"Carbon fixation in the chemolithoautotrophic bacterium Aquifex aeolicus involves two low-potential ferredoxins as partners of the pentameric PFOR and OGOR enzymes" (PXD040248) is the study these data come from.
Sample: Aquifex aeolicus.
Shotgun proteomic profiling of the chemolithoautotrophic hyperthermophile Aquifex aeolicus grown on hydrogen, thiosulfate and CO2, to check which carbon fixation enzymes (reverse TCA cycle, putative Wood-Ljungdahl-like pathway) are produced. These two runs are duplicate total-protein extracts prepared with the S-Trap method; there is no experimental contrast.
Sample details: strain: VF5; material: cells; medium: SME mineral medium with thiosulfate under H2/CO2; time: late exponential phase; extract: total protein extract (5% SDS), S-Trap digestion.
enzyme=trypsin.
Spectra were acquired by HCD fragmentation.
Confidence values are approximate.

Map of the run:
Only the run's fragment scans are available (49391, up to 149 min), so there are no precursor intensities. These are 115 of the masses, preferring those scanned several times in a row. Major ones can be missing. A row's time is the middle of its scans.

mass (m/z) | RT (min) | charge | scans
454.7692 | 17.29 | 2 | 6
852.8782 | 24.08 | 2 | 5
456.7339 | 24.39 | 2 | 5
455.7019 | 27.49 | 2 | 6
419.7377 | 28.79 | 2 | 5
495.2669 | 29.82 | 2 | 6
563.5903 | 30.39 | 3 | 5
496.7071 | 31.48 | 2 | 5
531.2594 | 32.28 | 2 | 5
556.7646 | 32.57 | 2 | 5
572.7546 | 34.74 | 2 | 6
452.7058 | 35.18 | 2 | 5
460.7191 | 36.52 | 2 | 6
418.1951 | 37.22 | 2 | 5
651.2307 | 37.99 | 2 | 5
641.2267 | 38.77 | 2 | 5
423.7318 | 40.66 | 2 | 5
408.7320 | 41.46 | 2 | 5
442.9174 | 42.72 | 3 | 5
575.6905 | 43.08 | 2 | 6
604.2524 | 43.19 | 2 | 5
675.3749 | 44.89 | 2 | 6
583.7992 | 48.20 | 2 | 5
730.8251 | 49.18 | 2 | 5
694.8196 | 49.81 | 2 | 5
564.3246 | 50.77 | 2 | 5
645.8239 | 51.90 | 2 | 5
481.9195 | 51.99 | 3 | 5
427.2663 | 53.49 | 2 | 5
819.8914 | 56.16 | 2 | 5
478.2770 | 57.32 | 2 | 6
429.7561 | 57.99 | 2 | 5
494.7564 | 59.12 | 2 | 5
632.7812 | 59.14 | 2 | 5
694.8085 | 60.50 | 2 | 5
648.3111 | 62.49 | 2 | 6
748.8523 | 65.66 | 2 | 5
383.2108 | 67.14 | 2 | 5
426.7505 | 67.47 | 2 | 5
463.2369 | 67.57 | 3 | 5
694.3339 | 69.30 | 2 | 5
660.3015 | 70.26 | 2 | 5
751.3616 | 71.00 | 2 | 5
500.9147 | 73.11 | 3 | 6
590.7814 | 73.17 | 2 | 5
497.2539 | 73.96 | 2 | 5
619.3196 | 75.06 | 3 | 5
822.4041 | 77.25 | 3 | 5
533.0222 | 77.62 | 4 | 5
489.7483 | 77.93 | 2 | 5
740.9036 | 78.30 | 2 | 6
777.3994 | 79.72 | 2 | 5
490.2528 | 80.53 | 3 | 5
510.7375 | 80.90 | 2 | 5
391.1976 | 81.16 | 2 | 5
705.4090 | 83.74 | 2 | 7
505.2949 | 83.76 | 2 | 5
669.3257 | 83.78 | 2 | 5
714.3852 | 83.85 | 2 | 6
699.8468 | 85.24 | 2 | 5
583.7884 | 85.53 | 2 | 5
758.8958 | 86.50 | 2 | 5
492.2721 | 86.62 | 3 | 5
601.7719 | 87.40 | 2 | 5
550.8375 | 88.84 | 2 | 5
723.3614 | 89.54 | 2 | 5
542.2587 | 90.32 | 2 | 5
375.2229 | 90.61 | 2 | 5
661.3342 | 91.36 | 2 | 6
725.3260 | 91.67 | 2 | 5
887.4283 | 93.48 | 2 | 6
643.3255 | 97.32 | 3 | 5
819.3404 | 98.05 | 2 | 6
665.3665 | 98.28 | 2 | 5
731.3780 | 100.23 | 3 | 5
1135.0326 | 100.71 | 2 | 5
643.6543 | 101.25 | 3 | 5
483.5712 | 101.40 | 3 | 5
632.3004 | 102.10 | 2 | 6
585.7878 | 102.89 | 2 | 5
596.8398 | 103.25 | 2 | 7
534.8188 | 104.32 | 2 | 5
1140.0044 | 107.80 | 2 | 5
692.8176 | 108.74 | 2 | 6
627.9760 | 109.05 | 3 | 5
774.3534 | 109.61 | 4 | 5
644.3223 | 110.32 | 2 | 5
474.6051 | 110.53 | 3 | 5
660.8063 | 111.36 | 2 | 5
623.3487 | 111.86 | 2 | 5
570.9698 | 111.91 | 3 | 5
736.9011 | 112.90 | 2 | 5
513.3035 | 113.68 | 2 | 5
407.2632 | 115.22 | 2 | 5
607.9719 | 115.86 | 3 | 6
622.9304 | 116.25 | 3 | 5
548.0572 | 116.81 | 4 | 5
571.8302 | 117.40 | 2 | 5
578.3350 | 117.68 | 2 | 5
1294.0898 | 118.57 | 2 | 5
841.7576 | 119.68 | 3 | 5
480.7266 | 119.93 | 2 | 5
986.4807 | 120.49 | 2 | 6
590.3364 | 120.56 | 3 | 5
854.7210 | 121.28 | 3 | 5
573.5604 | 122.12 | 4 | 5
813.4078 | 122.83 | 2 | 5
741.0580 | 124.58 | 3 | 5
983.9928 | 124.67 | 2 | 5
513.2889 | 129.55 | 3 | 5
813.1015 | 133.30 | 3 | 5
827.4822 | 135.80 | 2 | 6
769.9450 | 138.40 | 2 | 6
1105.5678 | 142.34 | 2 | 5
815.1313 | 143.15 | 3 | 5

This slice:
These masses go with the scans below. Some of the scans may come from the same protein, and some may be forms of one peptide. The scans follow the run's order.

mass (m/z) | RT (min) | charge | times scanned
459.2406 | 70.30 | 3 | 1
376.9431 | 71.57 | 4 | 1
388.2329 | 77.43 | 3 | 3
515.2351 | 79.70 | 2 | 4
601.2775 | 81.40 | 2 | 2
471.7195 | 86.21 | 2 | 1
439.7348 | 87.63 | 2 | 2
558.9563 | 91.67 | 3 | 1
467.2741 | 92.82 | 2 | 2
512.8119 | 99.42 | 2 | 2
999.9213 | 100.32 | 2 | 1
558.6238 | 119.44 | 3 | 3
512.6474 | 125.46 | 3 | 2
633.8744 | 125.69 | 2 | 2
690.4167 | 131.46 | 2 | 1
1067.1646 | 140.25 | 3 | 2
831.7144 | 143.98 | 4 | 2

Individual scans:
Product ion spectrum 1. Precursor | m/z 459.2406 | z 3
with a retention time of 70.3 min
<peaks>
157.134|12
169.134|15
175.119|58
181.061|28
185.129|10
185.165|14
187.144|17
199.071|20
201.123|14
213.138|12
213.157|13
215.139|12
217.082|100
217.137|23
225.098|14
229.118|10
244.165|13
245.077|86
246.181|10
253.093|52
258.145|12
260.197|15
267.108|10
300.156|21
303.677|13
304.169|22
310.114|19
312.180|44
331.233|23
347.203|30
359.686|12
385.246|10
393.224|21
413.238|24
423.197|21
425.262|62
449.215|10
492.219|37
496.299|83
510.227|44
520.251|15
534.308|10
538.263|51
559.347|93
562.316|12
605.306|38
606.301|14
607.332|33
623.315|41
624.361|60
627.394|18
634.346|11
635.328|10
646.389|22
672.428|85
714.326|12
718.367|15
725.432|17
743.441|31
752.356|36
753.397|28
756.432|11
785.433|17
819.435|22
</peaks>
Peptide call: DHGLSLEQAIHR (confidence 99%)
Matched peaks:
y_1: 175.12
y_2: 312.18
y_3: 425.26
y_3^2: 213.14
y_4: 496.30
y_5: 624.36
y_6: 753.40
y_10^2: 562.32
b_2: 253.09
b_3: 310.11
b_4: 423.20
b_5: 510.23
b_6: 623.32
b_7: 752.36
y_5-17: 607.33
y_5-17^2: 304.17
b_5-18: 492.22
b_6-18: 605.31
a_2: 225.10
internal AI-28: 157.13
internal AI: 185.13
internal LS: 201.12
internal GLS: 258.15

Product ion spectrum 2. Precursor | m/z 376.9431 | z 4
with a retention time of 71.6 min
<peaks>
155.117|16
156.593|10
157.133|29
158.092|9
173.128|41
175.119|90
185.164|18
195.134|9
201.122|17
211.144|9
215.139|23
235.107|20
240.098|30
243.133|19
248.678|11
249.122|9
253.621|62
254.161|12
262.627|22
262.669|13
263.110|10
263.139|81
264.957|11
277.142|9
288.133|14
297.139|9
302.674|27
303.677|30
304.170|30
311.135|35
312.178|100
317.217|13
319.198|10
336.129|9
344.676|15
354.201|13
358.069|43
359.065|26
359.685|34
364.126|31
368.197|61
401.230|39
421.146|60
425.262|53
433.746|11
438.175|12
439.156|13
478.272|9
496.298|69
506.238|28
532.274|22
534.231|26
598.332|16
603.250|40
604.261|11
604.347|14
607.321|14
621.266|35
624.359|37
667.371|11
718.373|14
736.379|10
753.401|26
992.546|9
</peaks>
Against scan 1, this peptide measures about 129.04 Da heavier. The peaks in common include scan 1's y_1, y_2, y_3, y_4, y_5 and y_6. Shifted by that mass: scan 1's b_3 to 439.16 (b_4 here).
Peptide call: EDHGLSLEQAIHR (confidence 99%)
Matched peaks:
y_1: 175.12
y_2: 312.18
y_2^2: 156.59
y_3: 425.26
y_4: 496.30
y_5: 624.36
y_6: 753.40
y_7^2: 433.75
b_4: 439.16
y_1-17: 158.09
y_5-17^2: 304.17
y_6-17: 736.38
y_6-18^2: 368.20
b_3-18: 364.13
b_4-18: 421.15
b_5-18: 534.23
b_6-18: 621.27
b_6-18^2: 311.14
internal LS-28: 173.13
internal LS: 201.12
internal LE-28: 215.14
internal LE: 243.13

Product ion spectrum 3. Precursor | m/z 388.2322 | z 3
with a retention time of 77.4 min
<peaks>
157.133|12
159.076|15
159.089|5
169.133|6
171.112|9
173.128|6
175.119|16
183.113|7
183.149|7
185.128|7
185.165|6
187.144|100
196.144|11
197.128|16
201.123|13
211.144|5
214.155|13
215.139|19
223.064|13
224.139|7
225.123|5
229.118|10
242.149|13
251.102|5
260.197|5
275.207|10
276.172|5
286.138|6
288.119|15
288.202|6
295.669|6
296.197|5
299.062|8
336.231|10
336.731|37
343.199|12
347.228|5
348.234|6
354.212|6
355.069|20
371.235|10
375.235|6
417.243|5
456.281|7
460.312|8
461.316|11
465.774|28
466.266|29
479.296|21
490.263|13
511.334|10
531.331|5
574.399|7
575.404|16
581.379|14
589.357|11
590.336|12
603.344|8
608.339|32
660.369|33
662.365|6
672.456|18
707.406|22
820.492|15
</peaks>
Peptide call: TLQLVEGFKK (confidence 99%)
Matched peaks:
y_2: 275.21
y_4: 479.30
y_5: 608.34
y_6: 707.41
y_6^2: 354.21
y_7: 820.49
b_2: 215.14
b_3: 343.20
b_4: 456.28
y_5-18: 590.34
y_5-18^2: 295.67
y_8-18^2: 465.77
y_8-17^2: 466.27
b_2-18: 197.13
a_2: 187.14
internal VE-28: 201.12
internal LQ-28: 214.16
internal VE: 229.12
internal LQ: 242.15
internal FK: 276.17
internal VEG: 286.14

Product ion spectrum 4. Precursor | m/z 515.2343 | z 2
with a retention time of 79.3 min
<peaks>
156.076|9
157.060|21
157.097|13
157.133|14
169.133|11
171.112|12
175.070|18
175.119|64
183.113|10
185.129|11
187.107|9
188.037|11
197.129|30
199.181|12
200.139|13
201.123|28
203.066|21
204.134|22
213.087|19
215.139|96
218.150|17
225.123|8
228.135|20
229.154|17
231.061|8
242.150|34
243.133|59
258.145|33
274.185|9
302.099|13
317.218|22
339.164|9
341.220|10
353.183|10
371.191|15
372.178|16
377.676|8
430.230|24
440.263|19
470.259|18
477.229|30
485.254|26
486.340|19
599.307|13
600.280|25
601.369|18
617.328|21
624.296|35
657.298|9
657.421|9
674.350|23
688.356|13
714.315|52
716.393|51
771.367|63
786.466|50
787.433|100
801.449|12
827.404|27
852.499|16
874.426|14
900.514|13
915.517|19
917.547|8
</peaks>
Peptide call: SDLNDFYR (confidence 99%)
Matched peaks:
y_1: 175.12
y_3: 485.25
y_4: 600.28
y_5: 714.32
y_6: 827.40
b_2: 203.07
a_2: 175.07

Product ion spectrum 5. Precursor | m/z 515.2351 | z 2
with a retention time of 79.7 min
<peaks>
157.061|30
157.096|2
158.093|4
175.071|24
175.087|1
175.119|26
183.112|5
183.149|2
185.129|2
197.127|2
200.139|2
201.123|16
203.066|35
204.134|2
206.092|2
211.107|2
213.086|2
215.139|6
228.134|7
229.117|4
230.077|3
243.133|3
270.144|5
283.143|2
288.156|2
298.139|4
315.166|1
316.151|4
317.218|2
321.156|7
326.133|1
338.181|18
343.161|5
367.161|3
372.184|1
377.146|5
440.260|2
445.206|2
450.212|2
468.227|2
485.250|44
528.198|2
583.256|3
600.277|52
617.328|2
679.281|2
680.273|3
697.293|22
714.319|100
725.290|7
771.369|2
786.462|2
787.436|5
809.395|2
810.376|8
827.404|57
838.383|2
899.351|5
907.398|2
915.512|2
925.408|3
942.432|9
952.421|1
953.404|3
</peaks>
The same precursor as scan 4 and at about the same time. Recurring here: scan 4's b_2, y_1, y_3, y_4, y_5 and y_6.
Peptide call: SDLNDFYR (confidence 99%)
Matched peaks:
y_1: 175.12
y_2: 338.18
y_3: 485.25
y_4: 600.28
y_5: 714.32
y_6: 827.40
y_7: 942.43
b_2: 203.07
b_3: 316.15
y_1-17: 158.09
y_2-17: 321.16
y_3-17: 468.23
y_4-17: 583.26
y_5-17: 697.29
y_6-18: 809.40
y_6-17: 810.38
y_7-17: 925.41
b_3-18: 298.14
b_5-17: 528.20
a_2: 175.07
a_3: 288.16
internal LN-28: 200.14
internal DL-28: 201.12
internal LN: 228.13
internal DL: 229.12
internal ND: 230.08
internal DLN: 343.16
internal NDF: 377.15

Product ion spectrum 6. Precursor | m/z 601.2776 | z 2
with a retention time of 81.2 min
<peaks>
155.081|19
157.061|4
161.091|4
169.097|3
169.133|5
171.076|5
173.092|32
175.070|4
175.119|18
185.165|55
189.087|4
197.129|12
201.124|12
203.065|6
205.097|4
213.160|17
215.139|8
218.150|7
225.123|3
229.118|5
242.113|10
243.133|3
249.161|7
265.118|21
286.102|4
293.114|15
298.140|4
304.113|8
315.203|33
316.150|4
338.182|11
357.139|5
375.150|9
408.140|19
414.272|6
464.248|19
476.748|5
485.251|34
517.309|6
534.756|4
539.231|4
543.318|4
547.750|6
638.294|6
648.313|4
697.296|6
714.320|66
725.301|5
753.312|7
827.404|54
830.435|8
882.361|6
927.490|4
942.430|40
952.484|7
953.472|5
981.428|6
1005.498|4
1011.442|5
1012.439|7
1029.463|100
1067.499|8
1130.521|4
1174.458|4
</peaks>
Compared with scan 5, the neutral mass is about 172.09 Da heavier. The peaks in common include scan 5's y_1, y_2, y_3, y_5, y_6 and y_7. Shifted by that mass: that scan's b_2 to 375.15 (b_4 here).
Peptide call: ATSDLNDFYR (confidence 99%)
Matched peaks:
y_1: 175.12
y_2: 338.18
y_3: 485.25
y_5: 714.32
y_6: 827.40
y_7: 942.43
y_8: 1029.46
y_9: 1130.52
b_2: 173.09
b_4: 375.15
y_5-17: 697.30
y_8-17: 1012.44
b_2-18: 155.08
b_3-18: 242.11
b_4-18: 357.14
internal TS-28: 161.09
internal TS-18: 171.08
internal SD-28: 175.07
internal TS: 189.09
internal DL-28: 201.12
internal SD: 203.07
internal DL: 229.12
internal TSD-18: 286.10
internal SDL-18: 298.14
internal TSD: 304.11
internal SDL: 316.15

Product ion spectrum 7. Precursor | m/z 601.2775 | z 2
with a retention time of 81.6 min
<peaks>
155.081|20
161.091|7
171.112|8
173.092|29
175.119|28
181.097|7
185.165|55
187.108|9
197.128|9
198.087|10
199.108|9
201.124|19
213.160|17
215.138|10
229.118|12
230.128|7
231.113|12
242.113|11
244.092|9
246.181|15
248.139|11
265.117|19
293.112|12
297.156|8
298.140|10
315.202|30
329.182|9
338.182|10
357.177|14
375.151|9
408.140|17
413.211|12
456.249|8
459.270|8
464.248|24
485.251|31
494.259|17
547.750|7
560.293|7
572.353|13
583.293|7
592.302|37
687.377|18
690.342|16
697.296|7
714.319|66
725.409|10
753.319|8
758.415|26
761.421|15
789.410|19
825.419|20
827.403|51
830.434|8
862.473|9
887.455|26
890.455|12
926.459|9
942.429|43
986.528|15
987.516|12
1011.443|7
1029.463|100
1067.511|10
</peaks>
Same precursor as scan 6 and at about the same time. Shared peaks include scan 6's b_4, y_1, y_2, y_3, y_5, y_6, y_7 and y_8.
Peptide call: ATSDLNDFYR (confidence 99%)
Matched peaks:
y_1: 175.12
y_2: 338.18
y_3: 485.25
y_5: 714.32
y_6: 827.40
y_7: 942.43
y_8: 1029.46
b_2: 173.09
b_4: 375.15
y_5-17: 697.30
y_8-18: 1011.44
b_2-18: 155.08
b_3-18: 242.11

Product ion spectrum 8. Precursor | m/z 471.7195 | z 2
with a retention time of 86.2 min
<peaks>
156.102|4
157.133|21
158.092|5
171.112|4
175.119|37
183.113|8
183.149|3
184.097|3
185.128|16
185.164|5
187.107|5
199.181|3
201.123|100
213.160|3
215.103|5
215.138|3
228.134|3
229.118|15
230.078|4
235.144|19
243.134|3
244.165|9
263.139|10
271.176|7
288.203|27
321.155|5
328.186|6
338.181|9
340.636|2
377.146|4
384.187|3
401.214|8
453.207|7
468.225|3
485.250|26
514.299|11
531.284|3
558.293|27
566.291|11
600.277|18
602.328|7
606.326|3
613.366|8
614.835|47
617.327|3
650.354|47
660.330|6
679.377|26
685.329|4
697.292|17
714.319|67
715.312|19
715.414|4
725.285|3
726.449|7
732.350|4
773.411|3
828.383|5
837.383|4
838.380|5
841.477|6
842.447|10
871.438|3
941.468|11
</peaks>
Against scan 4, this peptide measures about 87.03 Da lighter. Shared peaks include scan 4's y_1, y_3, y_4 and y_5.
Peptide call: DLNDFYR (confidence 99%)
Matched peaks:
y_1: 175.12
y_2: 338.18
y_3: 485.25
y_4: 600.28
y_5: 714.32
b_2: 229.12
y_1-17: 158.09
y_2-17: 321.16
y_3-17: 468.23
y_5-17: 697.29
a_2: 201.12
internal NDF: 377.15

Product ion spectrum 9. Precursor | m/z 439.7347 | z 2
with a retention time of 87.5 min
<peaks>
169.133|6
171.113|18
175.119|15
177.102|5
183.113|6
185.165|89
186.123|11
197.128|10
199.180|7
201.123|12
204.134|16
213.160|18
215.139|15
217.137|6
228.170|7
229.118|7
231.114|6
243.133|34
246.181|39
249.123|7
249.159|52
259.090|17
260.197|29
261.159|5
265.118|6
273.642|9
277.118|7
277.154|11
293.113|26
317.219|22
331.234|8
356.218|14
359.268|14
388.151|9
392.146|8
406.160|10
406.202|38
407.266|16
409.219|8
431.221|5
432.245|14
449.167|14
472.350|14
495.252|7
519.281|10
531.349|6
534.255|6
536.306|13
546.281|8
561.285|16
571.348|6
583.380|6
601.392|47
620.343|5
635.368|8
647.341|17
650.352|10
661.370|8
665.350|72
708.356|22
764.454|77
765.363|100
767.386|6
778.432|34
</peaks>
Peptide call: IGFEDLGK (confidence 95%)
Matched peaks:
y_2: 204.13
y_3: 317.22
y_4: 432.25
y_5: 561.29
y_6: 708.36
b_2: 171.11
y_2-18: 186.12
precursor-17^2: 431.22

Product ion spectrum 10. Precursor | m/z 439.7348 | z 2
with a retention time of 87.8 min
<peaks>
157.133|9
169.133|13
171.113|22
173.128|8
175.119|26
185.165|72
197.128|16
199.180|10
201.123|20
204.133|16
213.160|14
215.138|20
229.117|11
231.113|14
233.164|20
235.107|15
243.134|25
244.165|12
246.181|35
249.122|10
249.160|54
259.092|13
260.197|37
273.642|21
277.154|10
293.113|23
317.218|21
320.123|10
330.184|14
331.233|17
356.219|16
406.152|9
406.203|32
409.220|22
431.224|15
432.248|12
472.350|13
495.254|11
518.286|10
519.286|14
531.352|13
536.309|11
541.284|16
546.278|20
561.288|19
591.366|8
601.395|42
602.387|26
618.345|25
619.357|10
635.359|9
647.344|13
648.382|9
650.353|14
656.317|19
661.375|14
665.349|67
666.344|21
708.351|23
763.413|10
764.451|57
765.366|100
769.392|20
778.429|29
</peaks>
Same precursor as scan 9 and at about the same time. The peaks in common include that scan's b_2, y_2, y_3, y_4, y_5 and y_6.
Peptide call: IGFEDLGK (confidence 99%)
Matched peaks:
y_2: 204.13
y_3: 317.22
y_4: 432.25
y_5: 561.29
y_6: 708.35
y_7: 765.37
b_2: 171.11
precursor-17^2: 431.22

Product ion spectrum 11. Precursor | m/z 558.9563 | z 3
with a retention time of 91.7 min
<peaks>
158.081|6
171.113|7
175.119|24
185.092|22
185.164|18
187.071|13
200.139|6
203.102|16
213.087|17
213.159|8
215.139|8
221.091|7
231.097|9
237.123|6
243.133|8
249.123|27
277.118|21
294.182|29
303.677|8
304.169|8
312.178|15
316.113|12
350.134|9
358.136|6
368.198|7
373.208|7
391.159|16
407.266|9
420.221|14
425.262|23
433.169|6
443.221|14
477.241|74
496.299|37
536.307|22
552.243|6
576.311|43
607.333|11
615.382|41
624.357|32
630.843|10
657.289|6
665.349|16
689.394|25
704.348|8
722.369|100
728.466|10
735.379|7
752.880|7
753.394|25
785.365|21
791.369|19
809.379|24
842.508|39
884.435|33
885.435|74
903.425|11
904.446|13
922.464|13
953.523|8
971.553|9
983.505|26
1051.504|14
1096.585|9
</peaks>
Relative to scan 2, the neutral mass is about 170.10 Da heavier. Shared peaks include that scan's y_1, y_2, y_3, y_4, y_5 and y_6.
Peptide call: GLEDHGLSLEQAIHR (confidence 99%)
Matched peaks:
y_1: 175.12
y_2: 312.18
y_3: 425.26
y_4: 496.30
y_5: 624.36
y_6: 753.39
y_8: 953.52
y_11^2: 630.84
y_13^2: 752.88
b_2: 171.11
b_5: 552.24
b_8: 809.38
b_9: 922.46
b_10: 1051.50
y_5-17: 607.33
y_5-17^2: 304.17
y_6-18^2: 368.20
b_8-18: 791.37
b_9-18: 904.45
Likely co-fragmented peptide: FENIGAQLVK, 2+, precursor 559.81. Ions: b_2 277.12, b_3 391.16, y_6 615.38, y_7 728.47, y_8 842.51, y_9 971.55

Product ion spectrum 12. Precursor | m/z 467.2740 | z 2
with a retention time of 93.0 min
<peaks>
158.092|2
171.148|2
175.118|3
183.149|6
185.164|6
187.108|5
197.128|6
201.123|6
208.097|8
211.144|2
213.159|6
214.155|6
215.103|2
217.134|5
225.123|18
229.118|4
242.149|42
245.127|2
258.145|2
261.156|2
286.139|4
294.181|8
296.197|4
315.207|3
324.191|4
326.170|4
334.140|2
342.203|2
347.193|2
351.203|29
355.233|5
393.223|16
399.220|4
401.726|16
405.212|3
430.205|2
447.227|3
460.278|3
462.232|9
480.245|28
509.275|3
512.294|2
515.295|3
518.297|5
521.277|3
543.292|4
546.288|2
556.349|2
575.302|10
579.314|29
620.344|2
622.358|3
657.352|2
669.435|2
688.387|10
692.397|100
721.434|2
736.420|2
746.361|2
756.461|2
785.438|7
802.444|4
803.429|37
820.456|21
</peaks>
Peptide call: LQLVEGFK (confidence 99%)
Matched peaks:
y_2: 294.18
y_3: 351.20
y_4: 480.25
y_5: 579.31
y_6: 692.40
y_7: 820.46
b_2: 242.15
b_3: 355.23
y_4-18: 462.23
y_7-18: 802.44
y_7-17: 803.43
y_7-18^2: 401.73
b_2-17: 225.12
b_6-18: 622.36
a_2: 214.16
internal LV-28: 185.16
internal VE-28: 201.12
internal LV: 213.16
internal VE: 229.12
internal VEG: 286.14
internal LVE-18: 324.19
internal EGF: 334.14
internal LVE: 342.20
internal LVEG: 399.22

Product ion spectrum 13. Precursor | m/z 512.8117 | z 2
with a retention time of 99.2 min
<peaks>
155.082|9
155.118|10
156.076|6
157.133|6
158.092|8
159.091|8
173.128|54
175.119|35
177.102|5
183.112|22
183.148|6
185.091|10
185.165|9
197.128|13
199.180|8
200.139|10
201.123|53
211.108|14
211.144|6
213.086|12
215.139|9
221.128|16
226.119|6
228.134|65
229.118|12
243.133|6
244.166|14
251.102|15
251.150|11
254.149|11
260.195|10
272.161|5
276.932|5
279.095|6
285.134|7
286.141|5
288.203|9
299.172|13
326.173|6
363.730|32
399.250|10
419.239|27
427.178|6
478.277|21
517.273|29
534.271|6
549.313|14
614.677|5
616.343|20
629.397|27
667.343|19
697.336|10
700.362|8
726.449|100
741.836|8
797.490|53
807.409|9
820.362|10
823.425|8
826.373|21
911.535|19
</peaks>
Peptide call: LNAPDIIIR (confidence 99%)
Matched peaks:
y_1: 175.12
y_2: 288.20
y_5: 629.40
y_6: 726.45
y_6^2: 363.73
y_7: 797.49
y_7^2: 399.25
y_8: 911.54
b_2: 228.13
b_3: 299.17
y_1-17: 158.09
b_2-17: 211.11
a_2: 200.14
internal PDI: 326.17

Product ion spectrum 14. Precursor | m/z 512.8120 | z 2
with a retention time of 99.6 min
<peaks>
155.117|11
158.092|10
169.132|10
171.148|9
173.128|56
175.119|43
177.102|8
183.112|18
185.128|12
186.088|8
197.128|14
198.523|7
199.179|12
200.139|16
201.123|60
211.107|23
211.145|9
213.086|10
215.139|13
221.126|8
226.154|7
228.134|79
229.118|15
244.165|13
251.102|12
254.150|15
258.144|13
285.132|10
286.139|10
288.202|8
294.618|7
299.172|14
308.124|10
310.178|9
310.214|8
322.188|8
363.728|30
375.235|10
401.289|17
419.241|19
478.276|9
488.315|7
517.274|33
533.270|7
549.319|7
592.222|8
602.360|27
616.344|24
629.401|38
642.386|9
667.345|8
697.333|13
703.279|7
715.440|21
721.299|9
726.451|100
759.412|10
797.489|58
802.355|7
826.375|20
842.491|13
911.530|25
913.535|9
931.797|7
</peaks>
The same precursor as scan 13 and at about the same time. The peaks in common include scan 13's b_3, y_1, y_2, y_5, y_6, y_6^2, y_7 and y_8.
Peptide call: LNAPDIIIR (confidence 99%)
Matched peaks:
y_1: 175.12
y_2: 288.20
y_3: 401.29
y_5: 629.40
y_6: 726.45
y_6^2: 363.73
y_7: 797.49
y_8: 911.53
b_2: 228.13
b_3: 299.17
y_1-17: 158.09
b_2-17: 211.11
a_2: 200.14
internal NA: 186.09
internal DI-28: 201.12
internal PD: 213.09
internal DI: 229.12

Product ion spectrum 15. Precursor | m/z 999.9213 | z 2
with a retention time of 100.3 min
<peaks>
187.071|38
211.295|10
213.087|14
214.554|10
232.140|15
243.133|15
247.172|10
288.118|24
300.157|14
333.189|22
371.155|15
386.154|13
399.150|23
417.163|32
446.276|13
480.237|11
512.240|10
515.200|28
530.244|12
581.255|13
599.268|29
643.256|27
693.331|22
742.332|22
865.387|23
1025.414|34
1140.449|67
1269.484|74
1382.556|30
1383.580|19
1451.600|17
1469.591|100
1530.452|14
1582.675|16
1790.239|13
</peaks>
Peptide call: ETGEISLEDC[Carbamidomethyl]GDSC[Carbamidomethyl]LTGR (confidence 99%)
Matched peaks:
y_2: 232.14
y_3: 333.19
y_4: 446.28
y_6: 693.33
y_8: 865.39
y_9: 1025.41
y_10: 1140.45
y_11: 1269.48
y_12: 1382.56
y_13: 1469.59
y_14: 1582.68
b_3: 288.12
b_4: 417.16
b_5: 530.24
y_13-18: 1451.60
b_2-18: 213.09
b_4-18: 399.15
b_5-18: 512.24
b_6-18: 599.27
internal GE: 187.07
internal EI: 243.13
internal GEI: 300.16

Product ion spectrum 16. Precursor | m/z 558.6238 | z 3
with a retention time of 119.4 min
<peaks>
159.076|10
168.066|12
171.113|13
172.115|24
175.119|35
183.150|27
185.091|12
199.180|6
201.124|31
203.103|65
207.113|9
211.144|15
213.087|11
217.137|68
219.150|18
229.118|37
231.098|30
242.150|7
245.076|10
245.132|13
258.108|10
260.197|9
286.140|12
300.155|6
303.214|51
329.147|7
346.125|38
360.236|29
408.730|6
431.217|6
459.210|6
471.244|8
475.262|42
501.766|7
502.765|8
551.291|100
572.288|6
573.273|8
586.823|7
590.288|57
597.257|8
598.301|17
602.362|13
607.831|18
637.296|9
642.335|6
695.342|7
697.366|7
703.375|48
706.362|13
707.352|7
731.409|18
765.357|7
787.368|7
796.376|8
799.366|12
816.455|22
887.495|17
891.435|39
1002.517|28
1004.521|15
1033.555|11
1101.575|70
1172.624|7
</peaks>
Peptide call: MLQEAVDALIDN[Deamidated]GKR (confidence 99%)
Matched peaks:
y_1: 175.12
y_2: 303.21
y_3: 360.24
y_4: 475.26
y_5: 590.29
y_6: 703.38
y_7: 816.46
y_7^2: 408.73
y_8: 887.50
y_9: 1002.52
y_9^2: 501.77
y_10: 1101.58
y_10^2: 551.29
y_11: 1172.62
y_11^2: 586.82
b_2: 245.13
b_5: 573.27
b_7: 787.37
y_5-18: 572.29
y_12-18^2: 642.34
y_13-18^2: 706.36
a_2: 217.14
internal AV: 171.11
internal ID-28: 201.12
internal ID: 229.12
internal LQ: 242.15
internal QE: 258.11
internal AVD: 286.14
internal EAV: 300.16
internal QEA: 329.15

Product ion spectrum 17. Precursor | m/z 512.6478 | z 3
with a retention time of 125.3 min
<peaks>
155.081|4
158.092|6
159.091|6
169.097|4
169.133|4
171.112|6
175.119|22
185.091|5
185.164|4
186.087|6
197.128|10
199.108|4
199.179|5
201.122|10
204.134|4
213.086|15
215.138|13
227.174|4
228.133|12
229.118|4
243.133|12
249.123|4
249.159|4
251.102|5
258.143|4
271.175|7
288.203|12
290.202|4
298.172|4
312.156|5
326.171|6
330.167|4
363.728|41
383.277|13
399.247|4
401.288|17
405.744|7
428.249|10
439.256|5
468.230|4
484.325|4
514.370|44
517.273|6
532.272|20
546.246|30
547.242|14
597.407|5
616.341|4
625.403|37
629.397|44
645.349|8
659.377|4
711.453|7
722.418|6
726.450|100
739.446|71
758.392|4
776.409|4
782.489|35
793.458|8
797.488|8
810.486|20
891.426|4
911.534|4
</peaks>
Relative to scan 14, the neutral mass is about 511.31 Da heavier. Shared peaks include scan 14's y_1, y_2, y_3, y_5, y_6, y_6^2, y_7 and y_8. Moved by the same mass: scan 14's b_2 to 739.45 (b_6 here), b_3 to 810.49 (b_7 here).
Peptide call: RLIELNAPDIIIR (confidence 99%)
Matched peaks:
y_1: 175.12
y_2: 288.20
y_3: 401.29
y_4: 514.37
y_5: 629.40
y_6: 726.45
y_6^2: 363.73
y_7: 797.49
y_7^2: 399.25
y_8: 911.53
b_3: 383.28
b_5: 625.40
b_6: 739.45
b_7: 810.49
b_7^2: 405.74
y_1-17: 158.09
y_2-17: 271.18
b_6-17: 722.42
b_7-17: 793.46
a_5: 597.41
a_6: 711.45
a_7: 782.49
internal AP: 169.10
internal PD-28: 185.09
internal NA: 186.09
internal LI-28: 199.18
internal DI-28: 201.12
internal PD: 213.09
internal IE-28: 215.14
internal LI: 227.17
internal LN: 228.13
internal DI: 229.12
internal IE: 243.13
internal PDI: 326.17
internal PDII: 439.26

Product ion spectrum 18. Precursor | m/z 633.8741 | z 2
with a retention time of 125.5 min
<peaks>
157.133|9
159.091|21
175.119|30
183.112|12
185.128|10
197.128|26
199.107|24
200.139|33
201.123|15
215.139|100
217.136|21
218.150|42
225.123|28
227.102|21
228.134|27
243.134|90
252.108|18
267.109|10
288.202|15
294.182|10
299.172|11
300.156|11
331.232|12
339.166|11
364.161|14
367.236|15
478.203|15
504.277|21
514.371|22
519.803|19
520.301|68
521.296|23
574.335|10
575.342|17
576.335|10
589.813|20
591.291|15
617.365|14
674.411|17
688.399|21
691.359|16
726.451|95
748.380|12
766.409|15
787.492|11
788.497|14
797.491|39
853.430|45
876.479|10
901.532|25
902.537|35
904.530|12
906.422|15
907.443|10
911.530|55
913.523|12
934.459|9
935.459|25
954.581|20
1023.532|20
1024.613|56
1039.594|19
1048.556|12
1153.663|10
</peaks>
Compared with scan 14, the neutral mass is about 242.12 Da heavier. Recurring here: scan 14's y_1, y_2, y_6, y_7 and y_8.
Peptide call: IELNAPDIIIR (confidence 99%)
Matched peaks:
y_1: 175.12
y_2: 288.20
y_4: 514.37
y_6: 726.45
y_7: 797.49
y_8: 911.53
y_9: 1024.61
y_10: 1153.66
b_2: 243.13
b_2-18: 225.12
a_2: 215.14
internal LNA: 299.17

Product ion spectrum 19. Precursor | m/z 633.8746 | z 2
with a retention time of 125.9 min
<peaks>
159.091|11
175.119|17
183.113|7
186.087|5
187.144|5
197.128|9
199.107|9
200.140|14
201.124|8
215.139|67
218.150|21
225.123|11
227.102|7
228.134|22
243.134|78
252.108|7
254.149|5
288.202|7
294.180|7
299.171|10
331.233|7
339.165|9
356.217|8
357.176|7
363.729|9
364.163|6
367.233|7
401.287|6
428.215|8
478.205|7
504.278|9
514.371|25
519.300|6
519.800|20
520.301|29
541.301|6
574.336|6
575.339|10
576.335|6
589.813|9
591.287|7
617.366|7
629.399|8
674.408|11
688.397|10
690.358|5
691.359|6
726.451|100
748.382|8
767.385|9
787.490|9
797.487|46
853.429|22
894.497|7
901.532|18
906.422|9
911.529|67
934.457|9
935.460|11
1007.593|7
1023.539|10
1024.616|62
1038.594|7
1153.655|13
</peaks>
The same precursor as scan 18 and at about the same time. The peaks in common include that scan's y_1, y_2, y_4, y_6, y_7, y_8, y_9 and y_10.
Peptide call: IELNAPDIIIR (confidence 99%)
Matched peaks:
y_1: 175.12
y_2: 288.20
y_3: 401.29
y_4: 514.37
y_5: 629.40
y_6: 726.45
y_6^2: 363.73
y_7: 797.49
y_8: 911.53
y_9: 1024.62
y_10: 1153.66
b_2: 243.13
b_3: 356.22
b_5: 541.30
y_8-17: 894.50
y_9-17: 1007.59
b_2-18: 225.12
a_2: 215.14
internal NA: 186.09
internal LN-28: 200.14
internal LN: 228.13
internal LNA: 299.17
internal ELN-18: 339.17
internal ELN: 357.18
internal ELNA: 428.22

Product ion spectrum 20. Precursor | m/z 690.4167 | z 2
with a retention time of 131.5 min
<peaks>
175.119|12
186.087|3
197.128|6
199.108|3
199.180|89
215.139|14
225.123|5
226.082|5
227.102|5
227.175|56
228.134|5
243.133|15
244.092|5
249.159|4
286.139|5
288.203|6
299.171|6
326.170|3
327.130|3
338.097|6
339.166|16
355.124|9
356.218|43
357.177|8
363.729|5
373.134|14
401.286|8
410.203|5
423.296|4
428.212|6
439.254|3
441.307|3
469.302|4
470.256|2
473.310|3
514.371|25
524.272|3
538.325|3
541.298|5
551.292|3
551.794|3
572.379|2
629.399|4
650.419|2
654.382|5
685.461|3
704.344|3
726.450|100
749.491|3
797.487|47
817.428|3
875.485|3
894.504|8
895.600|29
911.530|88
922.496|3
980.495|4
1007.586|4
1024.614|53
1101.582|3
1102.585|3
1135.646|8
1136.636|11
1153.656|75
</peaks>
Against scan 19, this peptide measures about 113.08 Da heavier. Shared peaks include that scan's y_4, y_5, y_6, y_6^2, y_7, y_8, y_9 and y_10. Moved by the same mass: scan 19's b_2 to 356.22 (b_3 here), b_3 to 469.30 (b_4 here), b_5 to 654.38 (b_6 here).
Peptide call: LIELNAPDIIIR (confidence 99%)
Matched peaks:
y_1: 175.12
y_2: 288.20
y_3: 401.29
y_4: 514.37
y_5: 629.40
y_6: 726.45
y_6^2: 363.73
y_7: 797.49
y_8: 911.53
y_9: 1024.61
y_10: 1153.66
b_2: 227.18
b_3: 356.22
b_4: 469.30
b_6: 654.38
y_8-17: 894.50
y_9-17: 1007.59
y_10-18: 1135.65
y_10-17: 1136.64
a_2: 199.18
a_4: 441.31
internal NA: 186.09
internal IE-28: 215.14
internal IE-18: 225.12
internal LN: 228.13
internal IE: 243.13
internal LNA: 299.17
internal PDI: 326.17
internal ELN-18: 339.17
internal ELN: 357.18
internal ELNA: 428.21
internal PDII: 439.25
Likely co-fragmented peptide: ENEIPIIVLNVK, 2+, precursor 690.91. Ions: b_2 244.09, b_3 373.13, y_4 473.31, y_5 572.38, y_6 685.46, y_8 895.60

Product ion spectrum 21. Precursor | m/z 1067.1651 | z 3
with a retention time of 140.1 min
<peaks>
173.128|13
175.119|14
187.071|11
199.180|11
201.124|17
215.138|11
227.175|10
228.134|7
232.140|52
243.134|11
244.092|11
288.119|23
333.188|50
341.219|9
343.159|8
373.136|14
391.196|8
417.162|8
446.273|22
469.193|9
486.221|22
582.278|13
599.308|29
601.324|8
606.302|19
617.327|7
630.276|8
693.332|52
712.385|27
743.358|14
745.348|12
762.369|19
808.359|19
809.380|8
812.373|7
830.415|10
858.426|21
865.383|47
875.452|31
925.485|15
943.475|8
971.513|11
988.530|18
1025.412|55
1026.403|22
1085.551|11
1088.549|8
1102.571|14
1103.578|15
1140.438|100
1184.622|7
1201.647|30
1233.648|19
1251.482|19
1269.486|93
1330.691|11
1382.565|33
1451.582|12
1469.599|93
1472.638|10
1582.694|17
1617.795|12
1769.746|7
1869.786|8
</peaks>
Against scan 15, the neutral mass is about 1200.65 Da heavier. The peaks in common include that scan's y_6, y_8, y_9, y_10, y_11, y_12, y_13 and y_14. Shifted by that mass: scan 15's b_4 to 1617.80 (b_14 here).
Peptide call: ILNEELYLNVETGEISLEDC[Carbamidomethyl]GDSC[Carbamidomethyl]LTGR (confidence 99%)
Matched peaks:
y_1: 175.12
y_2: 232.14
y_3: 333.19
y_4: 446.27
y_5: 606.30
y_6: 693.33
y_7: 808.36
y_8: 865.38
y_9: 1025.41
y_10: 1140.44
y_11: 1269.49
y_12: 1382.57
y_13: 1469.60
y_14: 1582.69
y_17: 1869.79
b_2: 227.18
b_3: 341.22
b_5: 599.31
b_6: 712.39
b_7: 875.45
b_8: 988.53
b_9: 1102.57
b_10: 1201.65
b_11: 1330.69
b_14: 1617.80
y_11-18: 1251.48
y_13-18: 1451.58
b_5-17: 582.28
b_7-17: 858.43
b_8-17: 971.51
b_9-17: 1085.55
b_10-17: 1184.62
a_2: 199.18
internal IS-28: 173.13
internal GE: 187.07
internal IS: 201.12
internal LT: 215.14
internal LN: 228.13
internal EL: 243.13
internal NE: 244.09
internal ETG: 288.12
internal NVE: 343.16
internal NEE: 373.14
internal YLN: 391.20
internal ETGE: 417.16
internal LNEE: 486.22
b_9 13C: 1103.58

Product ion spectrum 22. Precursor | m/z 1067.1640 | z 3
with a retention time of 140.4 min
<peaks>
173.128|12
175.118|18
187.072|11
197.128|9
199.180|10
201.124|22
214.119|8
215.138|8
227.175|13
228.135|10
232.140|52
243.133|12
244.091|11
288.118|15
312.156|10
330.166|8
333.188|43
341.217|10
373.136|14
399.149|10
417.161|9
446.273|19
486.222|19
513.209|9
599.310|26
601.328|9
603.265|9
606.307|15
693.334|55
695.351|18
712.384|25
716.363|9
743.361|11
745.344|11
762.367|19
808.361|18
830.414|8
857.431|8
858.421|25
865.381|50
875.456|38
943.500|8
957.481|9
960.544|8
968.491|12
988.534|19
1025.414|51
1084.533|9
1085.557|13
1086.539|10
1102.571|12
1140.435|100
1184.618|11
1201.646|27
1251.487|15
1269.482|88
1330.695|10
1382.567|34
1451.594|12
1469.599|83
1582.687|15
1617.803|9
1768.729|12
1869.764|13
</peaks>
The same precursor as scan 21 and at about the same time. Recurring here: that scan's y_7, y_8, y_9, y_10, y_11, y_12, y_13 and y_14.
Peptide call: ILNEELYLNVETGEISLEDC[Carbamidomethyl]GDSC[Carbamidomethyl]LTGR (confidence 99%)
Matched peaks:
y_1: 175.12
y_2: 232.14
y_3: 333.19
y_4: 446.27
y_5: 606.31
y_6: 693.33
y_7: 808.36
y_8: 865.38
y_9: 1025.41
y_9^2: 513.21
y_10: 1140.44
y_11: 1269.48
y_12: 1382.57
y_13: 1469.60
y_14: 1582.69
y_16: 1768.73
b_2: 227.18
b_3: 341.22
b_5: 599.31
b_6: 712.38
b_7: 875.46
b_8: 988.53
b_9: 1102.57
b_10: 1201.65
b_11: 1330.70
b_14: 1617.80
y_11-18: 1251.49
y_13-18: 1451.59
b_6-17: 695.35
b_7-18: 857.43
b_7-17: 858.42
b_9-17: 1085.56
b_10-17: 1184.62
a_2: 199.18
a_8: 960.54
internal IS-28: 173.13
internal GE: 187.07
internal LT-18: 197.13
internal IS: 201.12
internal NV: 214.12
internal LT: 215.14
internal LN: 228.14
internal EL: 243.13
internal NE: 244.09
internal ETG: 288.12
internal VET-18: 312.16
internal VET: 330.17
internal NEE: 373.14
internal ETGE: 417.16
internal LNEE: 486.22

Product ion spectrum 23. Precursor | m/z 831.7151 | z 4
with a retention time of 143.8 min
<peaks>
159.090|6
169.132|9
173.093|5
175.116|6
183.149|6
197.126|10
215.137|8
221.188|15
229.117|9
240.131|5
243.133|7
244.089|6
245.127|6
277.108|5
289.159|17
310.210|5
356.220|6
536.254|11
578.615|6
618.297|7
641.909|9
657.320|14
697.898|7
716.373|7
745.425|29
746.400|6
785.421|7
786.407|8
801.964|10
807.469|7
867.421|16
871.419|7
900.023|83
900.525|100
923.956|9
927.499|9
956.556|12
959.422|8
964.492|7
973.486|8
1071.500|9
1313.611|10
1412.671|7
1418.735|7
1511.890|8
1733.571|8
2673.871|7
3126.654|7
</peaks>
Peptide call: SGNRPEWMILEVLPVLPPELRPLVALDGGR (confidence 90%)
Matched peaks:
y_1: 175.12
y_3: 289.16
y_14^2: 745.43
y_15^2: 801.96
y_17^2: 900.02
y_18^2: 956.56
b_9: 1071.50
b_9^2: 536.25
b_11: 1313.61
b_11^2: 657.32
b_12: 1412.67
internal VLP: 310.21
imm(W): 159.09
y_17^2 13C: 900.53

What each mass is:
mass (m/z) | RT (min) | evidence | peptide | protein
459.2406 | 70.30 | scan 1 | DHGLSLEQAIHR | rpoC
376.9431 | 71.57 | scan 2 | EDHGLSLEQAIHR | rpoC
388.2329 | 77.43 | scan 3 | TLQLVEGFKK | rpoC
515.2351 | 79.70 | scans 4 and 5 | SDLNDFYR | rpoC
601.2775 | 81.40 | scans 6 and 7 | ATSDLNDFYR | rpoC
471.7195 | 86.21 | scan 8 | DLNDFYR | rpoC
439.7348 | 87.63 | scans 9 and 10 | IGFEDLGK | rpoC
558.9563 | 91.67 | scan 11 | GLEDHGLSLEQAIHR | rpoC
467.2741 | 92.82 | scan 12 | LQLVEGFK | rpoC
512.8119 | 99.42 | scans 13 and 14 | LNAPDIIIR | rpoC
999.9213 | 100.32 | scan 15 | ETGEISLEDC[Carbamidomethyl]GDSC[Carbamidomethyl]LTGR | rpoC
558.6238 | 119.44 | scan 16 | MLQEAVDALIDN[Deamidated]GKR | rpoC
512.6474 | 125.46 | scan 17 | RLIELNAPDIIIR | rpoC
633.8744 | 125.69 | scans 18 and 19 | IELNAPDIIIR | rpoC
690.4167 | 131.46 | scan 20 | LIELNAPDIIIR | rpoC
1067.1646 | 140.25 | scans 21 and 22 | ILNEELYLNVETGEISLEDC[Carbamidomethyl]GDSC[Carbamidomethyl]LTGR | rpoC
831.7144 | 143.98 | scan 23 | SGNRPEWMILEVLPVLPPELRPLVALDGGR | rpoC

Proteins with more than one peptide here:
- Scans 1, 2, 3, 4, 5, 6, 7, 8, 9, 10, 11, 12, 13, 14, 15, 16, 17, 18, 19, 20, 21, 22 and 23: 17 peptides of DNA-directed RNA polymerase subunit beta' (rpoC, O67763). These scans cover residues 226-233, 263-305, 351-390, 392-401, 412-424 and 429-443 of its 1574 residues.